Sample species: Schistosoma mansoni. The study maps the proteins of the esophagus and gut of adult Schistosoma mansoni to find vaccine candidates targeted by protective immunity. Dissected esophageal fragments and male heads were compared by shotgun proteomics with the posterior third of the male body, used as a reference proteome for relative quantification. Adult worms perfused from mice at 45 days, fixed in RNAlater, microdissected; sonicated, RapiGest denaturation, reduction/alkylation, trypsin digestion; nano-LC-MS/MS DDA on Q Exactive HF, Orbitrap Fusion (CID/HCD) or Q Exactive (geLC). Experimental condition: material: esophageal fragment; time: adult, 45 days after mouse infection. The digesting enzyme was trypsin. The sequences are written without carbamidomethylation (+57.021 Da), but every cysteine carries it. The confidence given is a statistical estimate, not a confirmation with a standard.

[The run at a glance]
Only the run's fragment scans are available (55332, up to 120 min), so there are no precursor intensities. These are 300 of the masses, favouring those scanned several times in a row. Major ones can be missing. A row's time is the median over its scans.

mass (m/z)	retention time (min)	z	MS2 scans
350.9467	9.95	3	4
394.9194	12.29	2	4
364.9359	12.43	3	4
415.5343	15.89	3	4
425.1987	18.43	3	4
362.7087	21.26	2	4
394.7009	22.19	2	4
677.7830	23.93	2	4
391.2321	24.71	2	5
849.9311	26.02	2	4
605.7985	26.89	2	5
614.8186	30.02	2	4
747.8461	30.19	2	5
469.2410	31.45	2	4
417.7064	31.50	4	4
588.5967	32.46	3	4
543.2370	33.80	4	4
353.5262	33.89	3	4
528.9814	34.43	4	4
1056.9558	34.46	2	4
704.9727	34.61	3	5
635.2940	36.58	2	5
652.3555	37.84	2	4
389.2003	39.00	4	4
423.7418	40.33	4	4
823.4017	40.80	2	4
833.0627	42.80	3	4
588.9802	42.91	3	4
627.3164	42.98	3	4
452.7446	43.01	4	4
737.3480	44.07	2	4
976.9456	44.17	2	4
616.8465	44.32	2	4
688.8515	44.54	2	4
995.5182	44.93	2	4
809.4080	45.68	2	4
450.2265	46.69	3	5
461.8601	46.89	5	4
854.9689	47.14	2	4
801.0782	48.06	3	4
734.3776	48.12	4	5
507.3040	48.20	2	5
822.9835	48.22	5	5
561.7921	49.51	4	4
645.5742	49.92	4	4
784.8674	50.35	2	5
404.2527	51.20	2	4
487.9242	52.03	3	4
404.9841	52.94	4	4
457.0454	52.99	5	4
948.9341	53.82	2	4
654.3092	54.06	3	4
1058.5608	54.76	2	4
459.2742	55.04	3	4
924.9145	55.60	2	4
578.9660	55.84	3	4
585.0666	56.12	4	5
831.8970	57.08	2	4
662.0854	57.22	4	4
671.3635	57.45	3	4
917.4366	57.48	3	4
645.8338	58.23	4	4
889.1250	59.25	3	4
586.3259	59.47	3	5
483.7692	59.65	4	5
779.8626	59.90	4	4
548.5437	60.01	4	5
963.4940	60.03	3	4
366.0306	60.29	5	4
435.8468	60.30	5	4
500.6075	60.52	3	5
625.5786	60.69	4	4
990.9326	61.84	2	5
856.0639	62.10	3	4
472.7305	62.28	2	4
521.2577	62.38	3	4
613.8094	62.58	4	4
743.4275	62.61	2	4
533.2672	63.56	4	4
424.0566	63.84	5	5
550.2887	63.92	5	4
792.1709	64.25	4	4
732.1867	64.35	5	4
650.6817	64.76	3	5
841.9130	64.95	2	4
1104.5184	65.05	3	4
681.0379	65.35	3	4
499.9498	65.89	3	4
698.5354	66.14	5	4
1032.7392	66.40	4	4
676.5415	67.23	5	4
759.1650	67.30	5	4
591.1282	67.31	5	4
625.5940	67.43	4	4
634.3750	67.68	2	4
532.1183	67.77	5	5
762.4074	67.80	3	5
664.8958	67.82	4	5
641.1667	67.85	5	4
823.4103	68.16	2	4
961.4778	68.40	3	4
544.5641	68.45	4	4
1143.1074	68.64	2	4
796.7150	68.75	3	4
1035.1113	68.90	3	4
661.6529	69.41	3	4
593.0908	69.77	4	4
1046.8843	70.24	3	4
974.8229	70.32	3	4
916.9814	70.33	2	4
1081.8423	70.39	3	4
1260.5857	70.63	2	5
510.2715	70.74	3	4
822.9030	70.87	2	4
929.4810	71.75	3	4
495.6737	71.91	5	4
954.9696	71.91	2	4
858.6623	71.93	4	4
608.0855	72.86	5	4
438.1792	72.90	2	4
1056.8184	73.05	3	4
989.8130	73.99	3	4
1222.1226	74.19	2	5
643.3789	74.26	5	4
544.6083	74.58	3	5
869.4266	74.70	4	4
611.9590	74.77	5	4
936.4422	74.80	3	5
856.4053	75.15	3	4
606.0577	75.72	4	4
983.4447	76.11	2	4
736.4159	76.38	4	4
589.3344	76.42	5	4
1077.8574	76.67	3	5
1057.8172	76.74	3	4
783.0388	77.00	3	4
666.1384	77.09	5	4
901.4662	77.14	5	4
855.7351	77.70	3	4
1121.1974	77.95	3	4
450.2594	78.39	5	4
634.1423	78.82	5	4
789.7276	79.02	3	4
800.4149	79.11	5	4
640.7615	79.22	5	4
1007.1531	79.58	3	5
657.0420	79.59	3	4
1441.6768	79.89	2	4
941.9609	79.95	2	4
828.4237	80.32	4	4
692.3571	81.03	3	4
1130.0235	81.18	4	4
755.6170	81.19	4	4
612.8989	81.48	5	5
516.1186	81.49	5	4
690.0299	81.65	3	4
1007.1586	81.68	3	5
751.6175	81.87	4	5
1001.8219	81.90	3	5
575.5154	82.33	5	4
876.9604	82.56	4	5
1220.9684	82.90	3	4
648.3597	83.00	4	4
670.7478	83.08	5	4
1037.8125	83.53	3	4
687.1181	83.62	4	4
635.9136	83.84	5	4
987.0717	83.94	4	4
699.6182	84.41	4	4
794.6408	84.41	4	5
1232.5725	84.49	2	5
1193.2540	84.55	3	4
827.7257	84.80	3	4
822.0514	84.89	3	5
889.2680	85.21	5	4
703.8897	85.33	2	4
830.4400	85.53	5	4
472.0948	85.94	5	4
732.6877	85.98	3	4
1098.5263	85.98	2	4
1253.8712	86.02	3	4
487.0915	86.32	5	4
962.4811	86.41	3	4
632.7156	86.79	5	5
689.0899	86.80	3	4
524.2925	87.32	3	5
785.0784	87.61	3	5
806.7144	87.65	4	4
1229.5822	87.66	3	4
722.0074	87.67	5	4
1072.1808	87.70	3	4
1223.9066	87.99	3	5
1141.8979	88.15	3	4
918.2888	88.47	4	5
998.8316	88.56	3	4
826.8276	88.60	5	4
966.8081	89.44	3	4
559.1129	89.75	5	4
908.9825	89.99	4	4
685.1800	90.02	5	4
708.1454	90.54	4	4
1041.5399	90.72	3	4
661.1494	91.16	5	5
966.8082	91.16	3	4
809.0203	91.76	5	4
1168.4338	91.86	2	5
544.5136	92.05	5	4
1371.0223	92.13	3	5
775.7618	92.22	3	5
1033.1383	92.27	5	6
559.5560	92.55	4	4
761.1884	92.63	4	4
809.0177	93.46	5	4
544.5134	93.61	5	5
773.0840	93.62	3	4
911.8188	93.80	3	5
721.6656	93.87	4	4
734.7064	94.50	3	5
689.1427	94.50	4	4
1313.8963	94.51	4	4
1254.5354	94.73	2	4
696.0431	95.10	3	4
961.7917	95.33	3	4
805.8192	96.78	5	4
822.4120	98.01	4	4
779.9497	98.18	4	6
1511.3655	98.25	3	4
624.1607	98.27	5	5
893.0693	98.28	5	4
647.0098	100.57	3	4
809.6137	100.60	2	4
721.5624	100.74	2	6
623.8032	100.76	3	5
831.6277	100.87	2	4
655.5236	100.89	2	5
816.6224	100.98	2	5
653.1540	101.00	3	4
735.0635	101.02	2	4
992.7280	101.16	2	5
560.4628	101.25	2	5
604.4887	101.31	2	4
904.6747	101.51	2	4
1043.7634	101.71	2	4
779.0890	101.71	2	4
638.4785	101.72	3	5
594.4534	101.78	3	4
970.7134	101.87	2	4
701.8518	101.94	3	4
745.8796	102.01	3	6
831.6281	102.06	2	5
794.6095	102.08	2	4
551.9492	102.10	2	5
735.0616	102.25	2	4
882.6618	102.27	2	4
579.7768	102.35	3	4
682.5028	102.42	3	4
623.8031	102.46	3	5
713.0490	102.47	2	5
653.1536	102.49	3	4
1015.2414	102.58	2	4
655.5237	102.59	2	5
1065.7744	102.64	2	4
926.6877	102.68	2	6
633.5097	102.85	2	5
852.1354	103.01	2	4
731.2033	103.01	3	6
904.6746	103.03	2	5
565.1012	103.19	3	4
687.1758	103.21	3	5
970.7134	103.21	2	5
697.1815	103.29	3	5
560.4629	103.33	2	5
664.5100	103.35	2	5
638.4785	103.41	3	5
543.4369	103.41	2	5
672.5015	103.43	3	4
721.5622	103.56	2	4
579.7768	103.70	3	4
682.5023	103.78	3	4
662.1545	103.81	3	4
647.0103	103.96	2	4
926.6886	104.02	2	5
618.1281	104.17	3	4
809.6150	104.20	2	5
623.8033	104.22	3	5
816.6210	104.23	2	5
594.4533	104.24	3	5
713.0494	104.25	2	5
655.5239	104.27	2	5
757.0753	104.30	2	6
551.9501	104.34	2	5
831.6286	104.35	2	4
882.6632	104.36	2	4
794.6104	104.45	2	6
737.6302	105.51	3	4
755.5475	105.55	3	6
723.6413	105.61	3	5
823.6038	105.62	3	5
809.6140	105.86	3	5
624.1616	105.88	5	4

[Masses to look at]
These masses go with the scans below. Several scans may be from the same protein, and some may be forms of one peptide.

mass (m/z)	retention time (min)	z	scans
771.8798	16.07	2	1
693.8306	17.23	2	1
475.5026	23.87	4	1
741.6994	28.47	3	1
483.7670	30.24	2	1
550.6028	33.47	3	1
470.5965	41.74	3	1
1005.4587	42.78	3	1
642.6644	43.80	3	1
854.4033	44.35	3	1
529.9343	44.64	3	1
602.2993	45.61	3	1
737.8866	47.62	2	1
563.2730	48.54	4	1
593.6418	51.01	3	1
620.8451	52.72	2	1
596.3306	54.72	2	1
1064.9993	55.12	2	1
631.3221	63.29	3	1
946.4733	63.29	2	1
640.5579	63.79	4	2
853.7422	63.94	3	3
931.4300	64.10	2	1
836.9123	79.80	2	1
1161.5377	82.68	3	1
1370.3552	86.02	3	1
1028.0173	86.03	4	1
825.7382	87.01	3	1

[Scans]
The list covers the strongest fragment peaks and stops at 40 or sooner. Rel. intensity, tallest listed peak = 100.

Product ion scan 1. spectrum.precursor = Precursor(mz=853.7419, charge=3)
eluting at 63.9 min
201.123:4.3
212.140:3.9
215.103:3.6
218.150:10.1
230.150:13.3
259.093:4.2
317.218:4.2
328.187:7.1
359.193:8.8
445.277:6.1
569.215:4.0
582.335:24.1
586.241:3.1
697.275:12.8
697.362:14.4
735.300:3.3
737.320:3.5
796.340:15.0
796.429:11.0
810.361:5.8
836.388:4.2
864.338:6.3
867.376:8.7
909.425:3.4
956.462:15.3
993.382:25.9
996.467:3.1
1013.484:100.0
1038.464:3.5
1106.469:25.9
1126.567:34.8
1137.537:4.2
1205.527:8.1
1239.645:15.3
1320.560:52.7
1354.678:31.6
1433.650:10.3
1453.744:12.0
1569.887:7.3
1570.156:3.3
Interpretation: TKESCEEELVDLLGCVDHQVAK
Chance of being right: 99%
From: UCR_hinge domain-containing protein (G4VT15)
Peak identities:
218.15: y2 +AK
317.22: y3 +V
445.28: y4 +Q
582.34: y5 +H
697.36: y6 +D
796.43: y7 +V
956.46: y8 +C
1013.48: y9 +G
1126.57: y10 +L
1239.65: y11 +L
1354.68: y12 +D
1453.74: y13 +V
230.15: b2 +TK
359.19: b3 +E
735.30: b6 +SCE
864.34: b7 +E
993.38: b8 +E
1106.47: b9 +L
1205.53: b10 +V
1320.56: b11 +D
1433.65: b12 +L
201.12: y2-NH3
212.14: b2-H2O
215.10: b4-NH3^2+
259.09: int EE
328.19: int LVD

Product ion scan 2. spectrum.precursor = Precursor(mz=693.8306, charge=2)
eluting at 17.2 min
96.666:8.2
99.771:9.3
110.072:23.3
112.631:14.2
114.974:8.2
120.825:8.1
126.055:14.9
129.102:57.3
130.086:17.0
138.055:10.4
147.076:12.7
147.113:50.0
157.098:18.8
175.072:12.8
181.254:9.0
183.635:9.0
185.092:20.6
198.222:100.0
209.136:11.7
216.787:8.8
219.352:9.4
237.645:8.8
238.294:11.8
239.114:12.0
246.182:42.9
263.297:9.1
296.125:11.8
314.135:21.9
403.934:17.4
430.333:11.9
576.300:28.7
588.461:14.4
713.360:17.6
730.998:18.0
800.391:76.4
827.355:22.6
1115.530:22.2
Interpretation: SSPSEVSHNTDVK
Chance of being right: 99%
From: Putative signal transducing adapter molecule (Stam) (G4VN39)
Peak identities:
147.11: y1 +K
246.18: y2 +V
576.30: y5 +NTD
713.36: y6 +H
800.39: y7 +S
1115.53: y10 +SEV
175.07: b2 +SS
129.10: y1-H2O
130.09: y1-NH3
147.08: a2
296.13: int PSE-H2O
314.14: int PSE
110.07: H immonium

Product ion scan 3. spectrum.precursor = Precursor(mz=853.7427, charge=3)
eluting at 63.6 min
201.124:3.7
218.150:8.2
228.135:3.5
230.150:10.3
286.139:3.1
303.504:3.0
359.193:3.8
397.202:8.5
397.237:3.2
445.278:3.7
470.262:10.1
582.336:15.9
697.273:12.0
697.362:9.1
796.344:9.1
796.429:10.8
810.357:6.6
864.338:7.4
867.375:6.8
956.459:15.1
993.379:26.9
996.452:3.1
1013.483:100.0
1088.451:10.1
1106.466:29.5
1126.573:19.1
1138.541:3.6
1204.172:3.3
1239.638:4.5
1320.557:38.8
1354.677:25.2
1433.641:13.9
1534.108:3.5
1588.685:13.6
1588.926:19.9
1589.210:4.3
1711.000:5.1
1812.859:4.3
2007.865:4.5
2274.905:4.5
The same precursor as scan 1 and at about the same time. Recurring here: that scan's y5, y6, y7, y8, y9, y10, y11 and y12.
Interpretation: TKESCEEELVDLLGCVDHQVAK
Chance of being right: 99%
From: UCR_hinge domain-containing protein (G4VT15)
Peak identities:
218.15: y2 +AK
445.28: y4 +QV
582.34: y5 +H
697.36: y6 +D
796.43: y7 +V
956.46: y8 +C
1013.48: y9 +G
1126.57: y10 +L
1239.64: y11 +L
1354.68: y12 +D
230.15: b2 +TK
359.19: b3 +E
864.34: b7
993.38: b8 +E
1106.47: b9 +L
1320.56: b11 +VD
1433.64: b12 +L
201.12: y2-NH3
996.45: y9-NH3
1088.45: b9-H2O
228.14: int QV

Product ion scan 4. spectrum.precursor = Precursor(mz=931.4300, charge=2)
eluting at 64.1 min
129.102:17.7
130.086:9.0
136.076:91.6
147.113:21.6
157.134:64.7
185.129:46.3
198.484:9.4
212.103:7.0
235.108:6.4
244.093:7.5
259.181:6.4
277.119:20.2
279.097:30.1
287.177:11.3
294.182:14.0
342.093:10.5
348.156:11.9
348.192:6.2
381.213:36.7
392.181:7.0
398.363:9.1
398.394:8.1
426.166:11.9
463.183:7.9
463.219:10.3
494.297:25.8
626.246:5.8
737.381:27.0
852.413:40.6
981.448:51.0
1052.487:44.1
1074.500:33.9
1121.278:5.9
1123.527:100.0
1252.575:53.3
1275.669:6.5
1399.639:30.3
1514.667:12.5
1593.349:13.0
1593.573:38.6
Interpretation: ALYDFEAAEDNELSFK
Chance of being right: 99%
From: Putative signal transducing adapter molecule (Stam) (G4VN39)
Peak identities:
147.11: y1 +K
294.18: y2 +F
381.21: y3 +S
494.30: y4 +L
737.38: y6 +NE
852.41: y7 +D
981.45: y8 +E
1052.49: y9 +A
1123.53: y10 +A
1252.58: y11 +E
1399.64: y12 +F
1514.67: y13 +D
185.13: b2 +AL
348.19: b3 +Y
463.22: b4 +D
129.10: y1-H2O
130.09: y1-NH3
157.13: a2
235.11: int SF
244.09: int NE
277.12: int FE
279.10: int YD
348.16: int FEA
392.18: int LYD
426.17: int YDF
463.18: int DFEA
136.08: Y immonium

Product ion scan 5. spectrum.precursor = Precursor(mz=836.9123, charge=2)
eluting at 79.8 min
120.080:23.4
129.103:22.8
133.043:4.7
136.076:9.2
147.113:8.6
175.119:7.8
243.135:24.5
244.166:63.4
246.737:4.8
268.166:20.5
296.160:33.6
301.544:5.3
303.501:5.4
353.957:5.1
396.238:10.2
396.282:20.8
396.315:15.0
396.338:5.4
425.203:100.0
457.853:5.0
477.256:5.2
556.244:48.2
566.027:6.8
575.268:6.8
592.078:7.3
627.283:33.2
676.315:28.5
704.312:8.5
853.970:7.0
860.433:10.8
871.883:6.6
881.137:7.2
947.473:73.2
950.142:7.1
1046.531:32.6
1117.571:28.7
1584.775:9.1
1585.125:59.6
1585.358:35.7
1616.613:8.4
Interpretation: (-17.03)-QAIEMAVSALTTDDPK
Chance of being right: 99%
From: Beta-parvin-related (G4LVL5)
Peak identities:
147.11: y1 +K
244.17: y2 +P
575.27: y5 +TDD
676.32: y6 +T
860.43: y8 +AL
947.47: y9 +S
1046.53: y10 +V
1117.57: y11 +A
296.16: b3 +(-17.03)-QAI
425.20: b4 +E
556.24: b5 +M
627.28: b6 +A
129.10: y1-H2O
268.17: a3
243.14: int IE

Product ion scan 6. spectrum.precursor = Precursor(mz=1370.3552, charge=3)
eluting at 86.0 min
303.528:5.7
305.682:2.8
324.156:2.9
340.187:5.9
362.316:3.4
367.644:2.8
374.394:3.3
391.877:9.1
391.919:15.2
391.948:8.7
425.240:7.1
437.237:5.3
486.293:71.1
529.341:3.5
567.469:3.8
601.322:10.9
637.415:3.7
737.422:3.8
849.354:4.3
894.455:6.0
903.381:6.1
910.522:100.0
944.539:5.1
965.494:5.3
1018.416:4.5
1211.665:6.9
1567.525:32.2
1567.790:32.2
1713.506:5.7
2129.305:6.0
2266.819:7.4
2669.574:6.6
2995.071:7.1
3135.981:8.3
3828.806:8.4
Interpretation: LITTVDPTGEFQQDPPELSQLEAECVAMVPLVDPELK
Chance of being right: 60%
From: Putative signal transducing adapter molecule (Stam) (G4VN39), if the peptide is right
Peak identities:
486.29: y4
601.32: y5 +D
910.52: y8 +PLV
1211.67: y11 +AMV
324.16: int PPE
340.19: int PEL
425.24: int PLVD
437.24: int PPEL

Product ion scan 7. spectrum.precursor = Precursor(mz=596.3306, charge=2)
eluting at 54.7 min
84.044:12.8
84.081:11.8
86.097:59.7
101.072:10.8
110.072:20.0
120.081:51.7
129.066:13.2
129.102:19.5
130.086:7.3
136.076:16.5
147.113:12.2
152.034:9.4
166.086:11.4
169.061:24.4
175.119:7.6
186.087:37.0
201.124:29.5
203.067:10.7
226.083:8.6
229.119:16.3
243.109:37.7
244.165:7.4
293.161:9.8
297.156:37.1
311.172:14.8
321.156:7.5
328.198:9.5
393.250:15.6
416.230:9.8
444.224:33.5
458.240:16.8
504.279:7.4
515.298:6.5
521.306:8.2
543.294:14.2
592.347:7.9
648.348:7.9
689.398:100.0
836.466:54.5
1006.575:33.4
Interpretation: GQGLFPAQFVK
Chance of being right: 99%
From: Putative signal transducing adapter molecule (Stam) (G4VN39)
Peak identities:
147.11: y1 +K
393.25: y3 +FV
521.31: y4 +Q
592.35: y5 +A
689.40: y6 +P
836.47: y7 +F
1006.58: y9 +GL
186.09: b2 +GQ
243.11: b3 +G
129.10: y1-H2O
130.09: y1-NH3
504.28: y4-NH3
169.06: b2-NH3
226.08: b3-NH3
297.16: int PAQ
444.22: int FPAQ
543.29: int PAQFV
84.04: Q-NH3 immonium
84.08: K-NH3 immonium
86.10: L/I immonium
101.07: Q immonium
120.08: F immonium

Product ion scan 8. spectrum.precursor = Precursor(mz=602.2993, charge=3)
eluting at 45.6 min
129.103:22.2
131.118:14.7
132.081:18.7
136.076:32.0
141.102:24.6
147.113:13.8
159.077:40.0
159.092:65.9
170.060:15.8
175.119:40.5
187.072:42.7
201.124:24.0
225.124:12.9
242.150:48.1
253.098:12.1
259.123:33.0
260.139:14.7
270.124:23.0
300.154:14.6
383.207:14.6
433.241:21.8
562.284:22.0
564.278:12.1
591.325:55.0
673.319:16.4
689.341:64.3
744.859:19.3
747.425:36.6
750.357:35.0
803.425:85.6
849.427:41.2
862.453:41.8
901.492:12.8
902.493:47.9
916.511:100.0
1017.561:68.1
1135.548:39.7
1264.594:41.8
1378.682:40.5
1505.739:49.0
Interpretation: DALQLEASDDRPTFAR
Chance of being right: 99%
From: Cell polarity protein (A0A3Q0KF97)
Peak identities:
175.12: y1 +R
591.33: y5
747.43: y6 +R
862.45: y7 +D
1135.55: y10 +ASD
1264.59: y11 +E
689.34: y12^2+ +L
1505.74: y13 +Q
187.07: b2 +DA
300.15: b3 +L
744.86: y13-NH3^2+
159.08: a2

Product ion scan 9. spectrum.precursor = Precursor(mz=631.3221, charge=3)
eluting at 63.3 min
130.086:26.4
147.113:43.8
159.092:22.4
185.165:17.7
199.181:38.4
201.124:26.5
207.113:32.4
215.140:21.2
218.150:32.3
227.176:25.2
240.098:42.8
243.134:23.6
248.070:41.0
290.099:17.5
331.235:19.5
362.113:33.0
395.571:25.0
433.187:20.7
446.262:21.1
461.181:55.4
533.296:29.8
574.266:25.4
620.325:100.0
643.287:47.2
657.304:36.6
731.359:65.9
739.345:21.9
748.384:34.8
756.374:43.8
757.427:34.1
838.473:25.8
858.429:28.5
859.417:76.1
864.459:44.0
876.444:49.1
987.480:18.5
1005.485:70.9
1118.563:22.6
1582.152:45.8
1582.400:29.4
Interpretation: SCNVLTVIEQQSSDIAK
Chance of being right: 99%
From: S-adenosylmethionine synthase (A0A3Q0KBJ2)
Peak identities:
147.11: y1 +K
218.15: y2 +A
331.24: y3 +I
446.26: y4 +D
533.30: y5 +S
620.33: y6 +S
748.38: y7 +Q
876.44: y8 +Q
1005.49: y9 +E
1118.56: y10 +I
248.07: b2 +SC
362.11: b3 +N
461.18: b4 +V
574.27: b5 +L
130.09: y1-NH3
201.12: y2-NH3
731.36: y7-NH3
858.43: y8-H2O
859.42: y8-NH3
987.48: y9-H2O
657.30: b6-H2O
756.37: b7-H2O
433.19: a4
215.14: int LT
243.13: int IE
290.10: int SSD

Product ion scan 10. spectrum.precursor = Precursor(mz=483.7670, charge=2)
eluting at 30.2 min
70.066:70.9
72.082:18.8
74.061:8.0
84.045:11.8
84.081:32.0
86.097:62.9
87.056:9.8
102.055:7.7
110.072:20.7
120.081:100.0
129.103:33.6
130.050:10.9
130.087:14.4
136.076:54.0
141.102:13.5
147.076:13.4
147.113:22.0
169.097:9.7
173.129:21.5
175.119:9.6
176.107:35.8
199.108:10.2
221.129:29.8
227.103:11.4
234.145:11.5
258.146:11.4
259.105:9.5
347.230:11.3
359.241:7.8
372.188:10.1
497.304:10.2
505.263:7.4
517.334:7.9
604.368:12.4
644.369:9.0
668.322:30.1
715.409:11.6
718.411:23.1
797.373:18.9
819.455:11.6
Interpretation: FTNSGIISK
Chance of being right: 99%
From: Golgi SNAP receptor complex member 1 (G4VTW5)
Peak identities:
147.11: y1 +K
234.15: y2 +S
347.23: y3 +I
517.33: y5 +GI
604.37: y6 +S
718.41: y7 +N
819.46: y8 +T
129.10: y1-H2O
130.09: y1-NH3
221.13: a2
258.15: int SGI
259.11: int NSG
372.19: int NSGI
74.06: T immonium
84.08: K-NH3 immonium
86.10: L/I immonium
87.06: N immonium
120.08: F immonium

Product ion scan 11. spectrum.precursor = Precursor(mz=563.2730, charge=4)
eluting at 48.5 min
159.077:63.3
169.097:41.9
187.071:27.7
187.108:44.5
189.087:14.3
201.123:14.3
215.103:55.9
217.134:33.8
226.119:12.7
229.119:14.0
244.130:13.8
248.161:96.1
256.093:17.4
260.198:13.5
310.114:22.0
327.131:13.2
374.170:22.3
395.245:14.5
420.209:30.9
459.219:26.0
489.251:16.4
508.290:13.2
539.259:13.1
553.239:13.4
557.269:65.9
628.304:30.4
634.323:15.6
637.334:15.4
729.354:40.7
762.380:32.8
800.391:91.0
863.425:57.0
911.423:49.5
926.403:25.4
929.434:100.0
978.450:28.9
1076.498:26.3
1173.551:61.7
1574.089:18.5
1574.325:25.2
Interpretation: VDTGALDKYNPFEATAHGDTK
Chance of being right: 99%
From: Secretory carrier-associated membrane protein (G4VH48)
Peak identities:
248.16: y2 +TK
420.21: y4 +GD
557.27: y5 +H
628.30: y6 +A
729.35: y7 +T
800.39: y8 +A
929.43: y9 +E
1076.50: y10 +F
1173.55: y11 +P
215.10: b2 +VD
911.42: y9-H2O
187.11: a2
159.08: int TG
201.12: int LD-CO
229.12: int LD
244.13: int DK
310.11: int HGD
374.17: int PFE

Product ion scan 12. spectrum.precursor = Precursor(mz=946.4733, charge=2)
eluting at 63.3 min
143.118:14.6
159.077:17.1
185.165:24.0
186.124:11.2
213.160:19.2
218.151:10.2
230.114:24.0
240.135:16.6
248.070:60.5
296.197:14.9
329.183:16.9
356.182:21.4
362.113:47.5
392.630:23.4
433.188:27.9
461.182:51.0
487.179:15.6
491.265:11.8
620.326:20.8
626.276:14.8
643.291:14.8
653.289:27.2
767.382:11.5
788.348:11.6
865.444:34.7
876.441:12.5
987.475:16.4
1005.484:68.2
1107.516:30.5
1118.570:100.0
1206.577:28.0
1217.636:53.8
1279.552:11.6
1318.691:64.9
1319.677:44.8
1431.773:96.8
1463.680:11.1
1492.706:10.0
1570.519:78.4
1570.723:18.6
The same neutral mass as scan 9, in a different charge state and at about the same time. Shared peaks include scan 9's b2, b3, b4, y2, y6, y8, y9 and y10.
Interpretation: SCNVLTVIEQQSSDIAK
Chance of being right: 99%
From: S-adenosylmethionine synthase (A0A3Q0KBJ2)
Peak identities:
218.15: y2 +AK
620.33: y6
876.44: y8 +QQ
1005.48: y9 +E
1118.57: y10 +I
1217.64: y11 +V
1318.69: y12 +T
1431.77: y13 +L
248.07: b2 +SC
362.11: b3 +N
461.18: b4 +V
987.48: y9-H2O
433.19: a4
185.17: int VL-CO
213.16: int VL

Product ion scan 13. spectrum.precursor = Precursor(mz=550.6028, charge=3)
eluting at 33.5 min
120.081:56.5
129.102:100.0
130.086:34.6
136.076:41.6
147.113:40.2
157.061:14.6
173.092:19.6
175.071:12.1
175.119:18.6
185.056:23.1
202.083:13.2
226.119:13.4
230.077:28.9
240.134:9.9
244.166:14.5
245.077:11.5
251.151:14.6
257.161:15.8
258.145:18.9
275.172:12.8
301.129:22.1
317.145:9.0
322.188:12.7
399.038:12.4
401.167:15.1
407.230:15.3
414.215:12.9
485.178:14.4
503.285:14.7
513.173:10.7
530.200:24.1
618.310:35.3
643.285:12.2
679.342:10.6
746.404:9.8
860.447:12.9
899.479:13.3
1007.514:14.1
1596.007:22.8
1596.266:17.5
Interpretation: DNYHLFNKDEVQK
Chance of being right: 99%
From: Proteasome subunit alpha type (A0A3Q0KE53)
Peak identities:
147.11: y1 +K
275.17: y2 +Q
503.29: y4 +EV
618.31: y5 +D
746.40: y6 +K
860.45: y7 +N
1007.51: y8 +F
230.08: b2 +DN
530.20: b4 +YH
643.29: b5 +L
129.10: y1-H2O
130.09: y1-NH3
257.16: y2-H2O
258.15: y2-NH3
513.17: b4-NH3
202.08: a2
245.08: int DE
251.15: int HL
301.13: int YH
414.22: int YHL
120.08: F immonium
136.08: Y immonium

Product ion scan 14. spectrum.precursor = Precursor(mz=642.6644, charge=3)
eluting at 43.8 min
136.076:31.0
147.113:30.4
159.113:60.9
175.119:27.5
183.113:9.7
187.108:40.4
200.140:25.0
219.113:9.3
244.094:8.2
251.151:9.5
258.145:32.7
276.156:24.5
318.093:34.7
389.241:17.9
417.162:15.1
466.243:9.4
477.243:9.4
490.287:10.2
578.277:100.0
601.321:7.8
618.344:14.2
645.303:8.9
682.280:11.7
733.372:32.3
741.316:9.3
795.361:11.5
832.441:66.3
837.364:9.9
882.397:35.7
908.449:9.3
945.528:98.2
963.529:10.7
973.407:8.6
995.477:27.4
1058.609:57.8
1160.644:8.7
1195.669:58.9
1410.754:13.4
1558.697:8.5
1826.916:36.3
Interpretation: VSDDVSQHLIVDQTIEK
Chance of being right: 99%
From: Cell polarity protein (A0A3Q0KF97)
Peak identities:
147.11: y1 +K
276.16: y2 +E
389.24: y3 +I
490.29: y4 +T
618.34: y5 +Q
733.37: y6 +D
832.44: y7 +V
945.53: y8 +I
1058.61: y9 +L
1195.67: y10 +H
1410.75: y12 +SQ
1826.92: y16
187.11: b2 +VS
417.16: b4 +DD
258.15: y2-H2O
601.32: y5-NH3
159.11: a2
244.09: int DQ
251.15: int HL
318.09: int SDD
466.24: int SQHL

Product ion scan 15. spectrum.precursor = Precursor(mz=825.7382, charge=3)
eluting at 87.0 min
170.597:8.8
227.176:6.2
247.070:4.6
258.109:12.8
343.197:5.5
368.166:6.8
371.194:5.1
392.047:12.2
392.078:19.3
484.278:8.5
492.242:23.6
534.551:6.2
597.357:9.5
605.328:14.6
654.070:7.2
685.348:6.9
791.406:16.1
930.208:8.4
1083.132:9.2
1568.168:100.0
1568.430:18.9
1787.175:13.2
Interpretation: AGELILLLDDSDENWWLGSNSK
Chance of being right: 90%
From: Putative signal transducing adapter molecule (Stam) (G4VN39)
Peak identities:
492.24: y5
605.33: y6 +L
791.41: y7 +W
258.11: b3 +AGE
371.19: b4 +L
484.28: b5 +I
597.36: b6 +L
343.20: a4

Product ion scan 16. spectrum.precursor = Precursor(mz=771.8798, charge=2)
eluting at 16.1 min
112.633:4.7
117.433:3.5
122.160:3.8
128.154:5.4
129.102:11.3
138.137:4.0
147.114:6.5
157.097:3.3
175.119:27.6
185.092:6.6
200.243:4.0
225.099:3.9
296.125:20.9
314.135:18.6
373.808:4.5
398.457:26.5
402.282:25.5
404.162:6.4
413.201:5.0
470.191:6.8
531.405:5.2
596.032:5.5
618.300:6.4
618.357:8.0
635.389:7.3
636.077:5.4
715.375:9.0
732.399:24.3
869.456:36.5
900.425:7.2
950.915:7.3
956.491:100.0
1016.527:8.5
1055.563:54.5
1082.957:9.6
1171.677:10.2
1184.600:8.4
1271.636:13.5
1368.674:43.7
Compared with scan 2, the neutral mass is about 156.10 Da heavier. Shifted by that mass: that scan's y2 to 402.28 (y3 here), y5 to 732.40 (y6 here), y6 to 869.46 (y7 here), y7 to 956.49 (y8 here), y10 to 1271.64 (y11 here).
Interpretation: SSPSEVSHNTDVKR
Chance of being right: 99%
From: Putative signal transducing adapter molecule (Stam) (G4VN39)
Peak identities:
175.12: y1 +R
402.28: y3 +VK
618.36: y5 +TD
732.40: y6 +N
869.46: y7 +H
956.49: y8 +S
1055.56: y9 +V
1184.60: y10 +E
1271.64: y11 +S
1368.67: y12 +P
715.38: y6-NH3
470.19: b5-H2O
157.10: int SP-CO
185.09: int SP
225.10: int SH
296.13: int PSE-H2O
314.14: int PSE
413.20: int PSEV

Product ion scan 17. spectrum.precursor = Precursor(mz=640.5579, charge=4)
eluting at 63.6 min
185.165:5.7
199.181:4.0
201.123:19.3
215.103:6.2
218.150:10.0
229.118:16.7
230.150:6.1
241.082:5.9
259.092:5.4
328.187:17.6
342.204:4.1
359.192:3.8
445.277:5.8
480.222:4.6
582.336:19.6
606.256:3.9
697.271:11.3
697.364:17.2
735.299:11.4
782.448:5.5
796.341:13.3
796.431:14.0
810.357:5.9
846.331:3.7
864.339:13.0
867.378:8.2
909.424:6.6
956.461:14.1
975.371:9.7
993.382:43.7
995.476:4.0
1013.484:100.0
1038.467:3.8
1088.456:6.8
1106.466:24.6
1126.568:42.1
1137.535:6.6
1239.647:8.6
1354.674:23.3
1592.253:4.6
The same neutral mass as scan 1, at another charge and at about the same time. Shared peaks include scan 1's y5, y6, y7, y8, y9, y10, y11 and y12.
Interpretation: TKESCEEELVDLLGCVDHQVAK
Chance of being right: 99%
From: UCR_hinge domain-containing protein (G4VT15)
Peak identities:
218.15: y2 +AK
445.28: y4 +QV
582.34: y5 +H
697.36: y6 +D
796.43: y7 +V
956.46: y8 +C
1013.48: y9 +G
1126.57: y10 +L
1239.65: y11 +L
1354.67: y12 +D
230.15: b2 +TK
359.19: b3 +E
606.26: b5 +SC
735.30: b6 +E
864.34: b7 +E
993.38: b8 +E
1106.47: b9 +L
201.12: y2-NH3
995.48: y9-H2O
215.10: b4-NH3^2+
846.33: b7-H2O
975.37: b8-H2O
1088.46: b9-H2O
229.12: int DL
241.08: int EE-H2O
259.09: int EE
328.19: int LVD
342.20: int ELV
480.22: int VDHQ

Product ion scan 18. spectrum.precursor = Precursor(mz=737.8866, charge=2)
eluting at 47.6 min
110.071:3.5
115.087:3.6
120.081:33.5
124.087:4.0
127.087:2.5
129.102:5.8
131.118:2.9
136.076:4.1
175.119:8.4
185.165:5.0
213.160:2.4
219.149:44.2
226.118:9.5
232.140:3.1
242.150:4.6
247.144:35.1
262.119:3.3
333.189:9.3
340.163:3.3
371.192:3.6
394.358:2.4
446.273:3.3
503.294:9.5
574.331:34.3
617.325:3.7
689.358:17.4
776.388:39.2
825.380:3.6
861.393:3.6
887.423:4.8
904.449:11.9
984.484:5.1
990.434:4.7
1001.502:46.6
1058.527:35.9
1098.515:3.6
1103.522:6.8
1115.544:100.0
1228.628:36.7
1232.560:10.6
Interpretation: FVIGGPQSDAGLTGR
Chance of being right: 99%
From: S-adenosylmethionine synthase (A0A3Q0KBJ2)
Peak identities:
175.12: y1 +R
232.14: y2 +G
333.19: y3 +T
446.27: y4 +L
503.29: y5 +G
574.33: y6 +A
689.36: y7 +D
776.39: y8 +S
904.45: y9 +Q
1001.50: y10 +P
1058.53: y11 +G
1115.54: y12 +G
1228.63: y13 +I
247.14: b2 +FV
887.42: y9-NH3
984.48: y10-NH3
1098.52: y12-NH3
219.15: a2
185.17: int VI-CO
213.16: int VI
226.12: int PQ
242.15: int AGL
340.16: int GGPQ
120.08: F immonium

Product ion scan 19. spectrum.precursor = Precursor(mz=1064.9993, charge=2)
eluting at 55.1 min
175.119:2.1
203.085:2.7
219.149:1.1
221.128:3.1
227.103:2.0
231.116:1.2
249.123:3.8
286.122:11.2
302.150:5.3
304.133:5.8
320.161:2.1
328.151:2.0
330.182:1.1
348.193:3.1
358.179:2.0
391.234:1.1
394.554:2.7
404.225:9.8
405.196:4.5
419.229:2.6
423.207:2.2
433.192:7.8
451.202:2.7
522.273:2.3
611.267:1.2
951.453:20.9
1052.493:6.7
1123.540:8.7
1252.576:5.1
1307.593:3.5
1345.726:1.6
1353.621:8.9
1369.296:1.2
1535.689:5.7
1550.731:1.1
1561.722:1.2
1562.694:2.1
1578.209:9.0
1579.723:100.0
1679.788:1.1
Interpretation: MATFVPETEATPTSFDSAAR
Chance of being right: 99%
From: Golgi SNAP receptor complex member 1 (G4VTW5)
Peak identities:
175.12: y1 +R
404.23: y4 +SAA
951.45: y9
1052.49: y10 +T
1123.54: y11 +A
1252.58: y12 +E
1353.62: y13 +T
1579.72: y15 +PE
203.09: b2 +MA
304.13: b3 +T
451.20: b4 +F
1561.72: y15-H2O
1562.69: y15-NH3
286.12: b3-H2O
433.19: b4-H2O
423.21: a4
221.13: int TF-CO
227.10: int PE
249.12: int TF
302.15: int ATF-H2O
320.16: int ATF
328.15: int PET
330.18: int TFV-H2O
348.19: int TFV
419.23: int ATFV

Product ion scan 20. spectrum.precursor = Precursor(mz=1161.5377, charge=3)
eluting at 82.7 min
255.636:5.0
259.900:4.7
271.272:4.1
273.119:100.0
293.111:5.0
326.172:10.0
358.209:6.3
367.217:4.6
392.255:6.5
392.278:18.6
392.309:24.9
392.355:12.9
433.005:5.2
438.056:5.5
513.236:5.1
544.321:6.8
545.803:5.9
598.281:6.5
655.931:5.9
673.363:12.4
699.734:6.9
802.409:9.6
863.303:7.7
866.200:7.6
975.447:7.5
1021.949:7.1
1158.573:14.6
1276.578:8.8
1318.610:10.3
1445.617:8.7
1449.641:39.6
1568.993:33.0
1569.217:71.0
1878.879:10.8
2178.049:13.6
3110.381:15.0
Interpretation: SNAIPEVPSNVDFDTNFSVMCNEIEEQLQR
Chance of being right: 60%
From: Golgi SNAP receptor complex member 1 (G4VTW5), if the peptide is right
Peak identities:
544.32: y4
673.36: y5 +E
802.41: y6 +E
1158.57: y9 +NEI
1318.61: y10 +C
1449.64: y11 +M
273.12: b3 +SNA
326.17: int PEV

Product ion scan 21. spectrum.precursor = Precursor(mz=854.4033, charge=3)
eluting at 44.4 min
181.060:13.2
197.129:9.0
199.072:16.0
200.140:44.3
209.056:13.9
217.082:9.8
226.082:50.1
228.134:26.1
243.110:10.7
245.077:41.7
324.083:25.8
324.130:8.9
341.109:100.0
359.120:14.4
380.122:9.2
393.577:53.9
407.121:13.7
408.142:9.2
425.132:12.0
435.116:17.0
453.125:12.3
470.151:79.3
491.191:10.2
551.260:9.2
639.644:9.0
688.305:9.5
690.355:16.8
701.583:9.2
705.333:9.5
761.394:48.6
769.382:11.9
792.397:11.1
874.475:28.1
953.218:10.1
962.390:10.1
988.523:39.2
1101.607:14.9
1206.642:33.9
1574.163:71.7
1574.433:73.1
Interpretation: ENDEYYGNNQKPVIQHDAINLS
Chance of being right: 60%
From: Beta-parvin-related (G4LVL5), if the peptide is right
Peak identities:
769.38: y7
1206.64: y11
874.48: y16^2+
359.12: b3 +END
226.08: b2-H2O
341.11: b3-H2O
470.15: b4-H2O
324.13: int HDA
408.14: int DEY
690.36: int PVIQHD

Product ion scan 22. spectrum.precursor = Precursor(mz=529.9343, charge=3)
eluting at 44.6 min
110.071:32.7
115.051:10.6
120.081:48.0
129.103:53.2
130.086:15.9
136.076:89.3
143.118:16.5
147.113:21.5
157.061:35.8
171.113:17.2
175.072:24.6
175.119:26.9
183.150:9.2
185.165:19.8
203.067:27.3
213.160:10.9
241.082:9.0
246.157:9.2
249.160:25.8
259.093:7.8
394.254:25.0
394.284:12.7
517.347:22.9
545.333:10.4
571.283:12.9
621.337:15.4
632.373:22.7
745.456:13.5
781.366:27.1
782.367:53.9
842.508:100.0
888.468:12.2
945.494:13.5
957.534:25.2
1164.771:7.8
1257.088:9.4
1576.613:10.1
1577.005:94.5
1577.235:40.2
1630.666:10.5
Interpretation: SDEEAVDPLDTLRK
Chance of being right: 99%
From: UCR_hinge domain-containing protein (G4VT15)
Peak identities:
147.11: y1 +K
517.35: y4 +TLR
632.37: y5 +D
745.46: y6 +L
842.51: y7 +P
957.53: y8 +D
203.07: b2 +SD
129.10: y1-H2O
130.09: y1-NH3
175.07: a2

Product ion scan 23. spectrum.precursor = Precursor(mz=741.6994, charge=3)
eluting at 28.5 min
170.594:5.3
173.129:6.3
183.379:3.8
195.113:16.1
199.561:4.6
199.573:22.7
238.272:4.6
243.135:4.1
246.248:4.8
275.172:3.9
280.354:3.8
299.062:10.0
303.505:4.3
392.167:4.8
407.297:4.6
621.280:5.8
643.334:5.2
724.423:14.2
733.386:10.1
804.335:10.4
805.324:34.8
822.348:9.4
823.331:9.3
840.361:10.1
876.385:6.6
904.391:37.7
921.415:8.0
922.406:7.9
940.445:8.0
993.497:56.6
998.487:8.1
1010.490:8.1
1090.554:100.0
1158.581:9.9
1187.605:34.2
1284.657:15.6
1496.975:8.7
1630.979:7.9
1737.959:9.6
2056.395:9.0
Interpretation: QGNHTTNSVPPPPYSATQAQK
Chance of being right: 90%
From: Secretory carrier-associated membrane protein (G4VH48)
Peak identities:
275.17: y2 +QK
733.39: y7
993.50: y9 +PY
1090.55: y10 +P
1187.61: y11 +P
1284.66: y12 +P
840.36: b8
1010.49: y19-H2O^2+
621.28: b6-H2O
822.35: b8-H2O
823.33: b8-NH3
921.42: b9-H2O
922.41: b9-NH3
195.11: int PP

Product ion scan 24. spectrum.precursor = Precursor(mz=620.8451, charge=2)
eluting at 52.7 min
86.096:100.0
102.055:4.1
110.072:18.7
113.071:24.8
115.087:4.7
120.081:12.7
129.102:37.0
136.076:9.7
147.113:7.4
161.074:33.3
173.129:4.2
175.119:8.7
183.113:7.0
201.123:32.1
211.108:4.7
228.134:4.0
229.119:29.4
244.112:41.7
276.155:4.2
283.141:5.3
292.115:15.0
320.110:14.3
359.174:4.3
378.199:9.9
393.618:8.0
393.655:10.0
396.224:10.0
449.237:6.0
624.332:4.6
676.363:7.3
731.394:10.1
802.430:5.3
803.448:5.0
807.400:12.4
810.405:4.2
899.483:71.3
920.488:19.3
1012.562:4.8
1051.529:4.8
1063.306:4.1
Interpretation: EVIPANLLDEK
Chance of being right: 99%
From: S-adenosylmethionine synthase (A0A3Q0KBJ2)
Peak identities:
147.11: y1 +K
276.16: y2 +E
731.39: y6
802.43: y7 +A
899.48: y8 +P
1012.56: y9 +I
229.12: b2 +EV
624.33: b6
129.10: y1-H2O
211.11: b2-H2O
102.06: a1
201.12: a2
228.13: int NL
283.14: int PAN
396.22: int IPAN
86.10: L/I immonium

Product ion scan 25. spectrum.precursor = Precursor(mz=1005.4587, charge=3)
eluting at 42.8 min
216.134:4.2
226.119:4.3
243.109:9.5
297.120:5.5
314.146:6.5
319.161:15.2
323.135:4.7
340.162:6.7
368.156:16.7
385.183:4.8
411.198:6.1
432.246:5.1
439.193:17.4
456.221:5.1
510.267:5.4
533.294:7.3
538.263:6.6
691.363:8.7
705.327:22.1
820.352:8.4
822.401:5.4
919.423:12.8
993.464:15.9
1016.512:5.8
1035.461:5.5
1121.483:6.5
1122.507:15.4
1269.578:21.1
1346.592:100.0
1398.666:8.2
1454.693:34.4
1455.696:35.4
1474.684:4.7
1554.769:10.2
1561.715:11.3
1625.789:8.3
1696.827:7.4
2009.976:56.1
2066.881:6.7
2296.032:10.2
Interpretation: DTNSTTVNLSGDFTSKPQSDVDSSGGNQR
Chance of being right: 90%
From: Golgi SNAP receptor complex member 1 (G4VTW5)
Peak identities:
705.33: y7
820.35: y8 +D
919.42: y9 +V
1121.48: y11 +SD
1346.59: y13 +PQ
1474.68: y14 +K
1561.72: y15 +S
2296.03: y22
Likely interfering peptide: ANGAAAVGKFEGNMGTTLGDK (2+, m/z 1004.99): b3 243.11, b4 314.15, y3 319.16, b5 385.18, y4 432.25, b6 456.22, y5 533.29, y7 691.36, y8 822.40, y10 993.46, b11 1016.51, y11 1122.51, y12 1269.58, y14 1454.69

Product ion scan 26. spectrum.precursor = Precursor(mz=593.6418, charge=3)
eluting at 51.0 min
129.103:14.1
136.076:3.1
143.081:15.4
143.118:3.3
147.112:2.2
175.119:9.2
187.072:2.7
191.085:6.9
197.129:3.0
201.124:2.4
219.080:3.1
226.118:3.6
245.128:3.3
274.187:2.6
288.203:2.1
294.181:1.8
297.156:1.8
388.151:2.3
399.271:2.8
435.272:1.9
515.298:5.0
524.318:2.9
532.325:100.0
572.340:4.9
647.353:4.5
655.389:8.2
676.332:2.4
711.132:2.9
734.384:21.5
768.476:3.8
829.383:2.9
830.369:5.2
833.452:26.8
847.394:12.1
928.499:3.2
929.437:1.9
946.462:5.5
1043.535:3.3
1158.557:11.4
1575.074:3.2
Interpretation: AKEEFANGVVSDPFIR
Chance of being right: 98%
From: Secretory carrier-associated membrane protein (G4VH48)
Peak identities:
175.12: y1 +R
288.20: y2 +I
435.27: y3 +F
532.33: y4 +P
647.35: y5 +D
734.38: y6 +S
833.45: y7 +V
676.33: b6
847.39: b8 +NG
946.46: b9 +V
515.30: y4-NH3
829.38: b8-H2O
830.37: b8-NH3
929.44: b9-NH3
245.13: int PF

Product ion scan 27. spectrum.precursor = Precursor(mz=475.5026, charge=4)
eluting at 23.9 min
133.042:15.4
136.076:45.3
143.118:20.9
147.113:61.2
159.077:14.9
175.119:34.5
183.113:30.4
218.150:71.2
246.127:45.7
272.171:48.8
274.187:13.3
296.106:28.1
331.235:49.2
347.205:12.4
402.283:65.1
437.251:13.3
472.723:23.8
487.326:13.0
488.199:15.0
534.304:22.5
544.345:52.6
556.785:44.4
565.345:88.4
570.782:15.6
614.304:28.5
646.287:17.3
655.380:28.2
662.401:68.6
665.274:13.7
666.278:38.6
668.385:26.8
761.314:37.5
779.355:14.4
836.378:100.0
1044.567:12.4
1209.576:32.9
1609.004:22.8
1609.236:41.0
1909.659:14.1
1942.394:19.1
Interpretation: MREEQNRPVSQGGVIAK
Chance of being right: 99%
From: Secretory carrier-associated membrane protein (G4VH48)
Peak identities:
147.11: y1 +K
218.15: y2 +A
331.24: y3 +I
487.33: y5 +GV
544.35: y6 +G
472.72: b7^2+
570.78: b9^2+ +PV
614.30: b10^2+ +S
655.38: y7-NH3
668.39: y13-H2O^2+
1209.58: b10-H2O

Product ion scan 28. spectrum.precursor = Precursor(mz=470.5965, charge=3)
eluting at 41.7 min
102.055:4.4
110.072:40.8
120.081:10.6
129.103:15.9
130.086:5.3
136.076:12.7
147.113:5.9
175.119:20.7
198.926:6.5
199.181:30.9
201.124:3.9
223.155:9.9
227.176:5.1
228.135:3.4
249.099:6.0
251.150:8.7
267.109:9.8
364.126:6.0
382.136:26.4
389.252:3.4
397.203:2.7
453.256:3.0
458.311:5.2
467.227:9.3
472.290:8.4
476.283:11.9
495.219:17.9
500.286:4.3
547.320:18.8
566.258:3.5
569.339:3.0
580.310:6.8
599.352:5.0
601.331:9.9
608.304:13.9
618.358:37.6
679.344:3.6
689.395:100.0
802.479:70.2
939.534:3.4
Interpretation: LLDEHLAAASTIR
Chance of being right: 99%
From: Golgi SNAP receptor complex member 1 (G4VTW5)
Peak identities:
175.12: y1 +R
389.25: y3 +TI
476.28: y4 +S
547.32: y5 +A
618.36: y6 +A
689.40: y7 +A
802.48: y8 +L
939.53: y9 +H
227.18: b2 +LL
608.30: b5 +DEH
601.33: y6-NH3
199.18: a2
580.31: a5
223.16: int HL-CO
249.10: int EH-H2O
251.15: int HL
267.11: int EH
364.13: int DEH-H2O
382.14: int DEH
495.22: int LDEH
102.06: E immonium
110.07: H immonium

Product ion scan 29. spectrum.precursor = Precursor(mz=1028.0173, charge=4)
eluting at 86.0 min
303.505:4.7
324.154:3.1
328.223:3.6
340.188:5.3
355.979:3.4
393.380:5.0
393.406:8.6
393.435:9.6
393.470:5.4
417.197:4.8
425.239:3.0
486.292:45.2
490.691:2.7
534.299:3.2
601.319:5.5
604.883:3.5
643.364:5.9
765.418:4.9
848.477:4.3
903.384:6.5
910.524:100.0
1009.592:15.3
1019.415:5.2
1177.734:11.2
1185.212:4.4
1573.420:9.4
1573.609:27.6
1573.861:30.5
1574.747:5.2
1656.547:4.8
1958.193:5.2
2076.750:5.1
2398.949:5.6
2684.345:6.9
Interpretation: LITTVDPTGEFQQDPPELSQLEAECVAMVPLVDPELK
Chance of being right: 60%
From: Putative signal transducing adapter molecule (Stam) (G4VN39), if the peptide is right
Peak identities:
486.29: y4
601.32: y5 +D
910.52: y8 +PLV
1009.59: y9 +V
328.22: b3 +LIT
643.36: b6 +TVD
324.15: int PPE
340.19: int PEL
417.20: int TTVD
425.24: int PLVD

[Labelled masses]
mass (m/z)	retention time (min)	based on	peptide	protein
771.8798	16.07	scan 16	SSPSEVSHNTDVKR	Putative signal transducing adapter molecule (Stam) (G4VN39)
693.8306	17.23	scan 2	SSPSEVSHNTDVK	Putative signal transducing adapter molecule (Stam) (G4VN39)
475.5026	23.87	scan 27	MREEQNRPVSQGGVIAK	Secretory carrier-associated membrane protein (G4VH48)
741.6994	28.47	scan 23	QGNHTTNSVPPPPYSATQAQK	Secretory carrier-associated membrane protein (G4VH48)
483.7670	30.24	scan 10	FTNSGIISK	Golgi SNAP receptor complex member 1 (G4VTW5)
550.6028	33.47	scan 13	DNYHLFNKDEVQK	Proteasome subunit alpha type (A0A3Q0KE53)
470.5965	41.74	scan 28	LLDEHLAAASTIR	Golgi SNAP receptor complex member 1 (G4VTW5)
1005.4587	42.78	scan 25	DTNSTTVNLSGDFTSKPQSDVDSSGGNQR	Golgi SNAP receptor complex member 1 (G4VTW5)
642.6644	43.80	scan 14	VSDDVSQHLIVDQTIEK	Cell polarity protein (A0A3Q0KF97)
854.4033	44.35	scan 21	ENDEYYGNNQKPVIQHDAINLS (uncertain)	Beta-parvin-related (G4LVL5), if the peptide is right
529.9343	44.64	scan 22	SDEEAVDPLDTLRK	UCR_hinge domain-containing protein (G4VT15)
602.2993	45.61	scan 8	DALQLEASDDRPTFAR	Cell polarity protein (A0A3Q0KF97)
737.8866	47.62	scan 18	FVIGGPQSDAGLTGR	S-adenosylmethionine synthase (A0A3Q0KBJ2)
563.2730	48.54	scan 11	VDTGALDKYNPFEATAHGDTK	Secretory carrier-associated membrane protein (G4VH48)
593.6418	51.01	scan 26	AKEEFANGVVSDPFIR	Secretory carrier-associated membrane protein (G4VH48)
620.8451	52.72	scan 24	EVIPANLLDEK	S-adenosylmethionine synthase (A0A3Q0KBJ2)
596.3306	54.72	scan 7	GQGLFPAQFVK	Putative signal transducing adapter molecule (Stam) (G4VN39)
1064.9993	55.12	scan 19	MATFVPETEATPTSFDSAAR	Golgi SNAP receptor complex member 1 (G4VTW5)
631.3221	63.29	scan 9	SCNVLTVIEQQSSDIAK	S-adenosylmethionine synthase (A0A3Q0KBJ2)
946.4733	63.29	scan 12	SCNVLTVIEQQSSDIAK	S-adenosylmethionine synthase (A0A3Q0KBJ2)
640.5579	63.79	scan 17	TKESCEEELVDLLGCVDHQVAK	UCR_hinge domain-containing protein (G4VT15)
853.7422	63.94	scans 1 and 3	TKESCEEELVDLLGCVDHQVAK	UCR_hinge domain-containing protein (G4VT15)
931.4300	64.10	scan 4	ALYDFEAAEDNELSFK	Putative signal transducing adapter molecule (Stam) (G4VN39)
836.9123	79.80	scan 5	(-17.03)-QAIEMAVSALTTDDPK	Beta-parvin-related (G4LVL5)
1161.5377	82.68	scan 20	SNAIPEVPSNVDFDTNFSVMCNEIEEQLQR (uncertain)	Golgi SNAP receptor complex member 1 (G4VTW5), if the peptide is right
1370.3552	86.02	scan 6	LITTVDPTGEFQQDPPELSQLEAECVAMVPLVDPELK (uncertain)	Putative signal transducing adapter molecule (Stam) (G4VN39), if the peptide is right
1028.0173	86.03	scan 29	LITTVDPTGEFQQDPPELSQLEAECVAMVPLVDPELK (uncertain)	Putative signal transducing adapter molecule (Stam) (G4VN39), if the peptide is right
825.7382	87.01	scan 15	AGELILLLDDSDENWWLGSNSK	Putative signal transducing adapter molecule (Stam) (G4VN39)

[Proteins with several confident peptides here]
- Scans 1, 3, 17 and 22: 2 peptides of UCR_hinge domain-containing protein (G4VT15). These scans cover residues 2-15 and 40-61 of its 68 residues.
- Scans 2, 4, 7, 15 and 16: 5 peptides of Putative signal transducing adapter molecule (Stam) (G4VN39). These scans cover residues 235-283 and 296-309 of its 570 residues. Scans 6 and 29 may belong here too.
- Scans 8 and 14: 2 peptides of Cell polarity protein (A0A3Q0KF97). These scans cover residues 90-106 and 168-183 of its 592 residues.
- Scans 9, 12, 18 and 24: 3 peptides of S-adenosylmethionine synthase (A0A3Q0KBJ2). These scans cover residues 100-116, 226-236 and 247-261 of its 392 residues.
- Scans 10, 19, 25 and 28: 4 peptides of Golgi SNAP receptor complex member 1 (G4VTW5). These scans cover residues 43-51, 89-108, 164-192 and 219-231 of its 293 residues. Scan 20 may belong here too.
- Scans 11, 23, 26 and 27: 4 peptides of Secretory carrier-associated membrane protein (G4VH48). These scans cover residues 26-67, 96-112 and 295-310 of its 334 residues.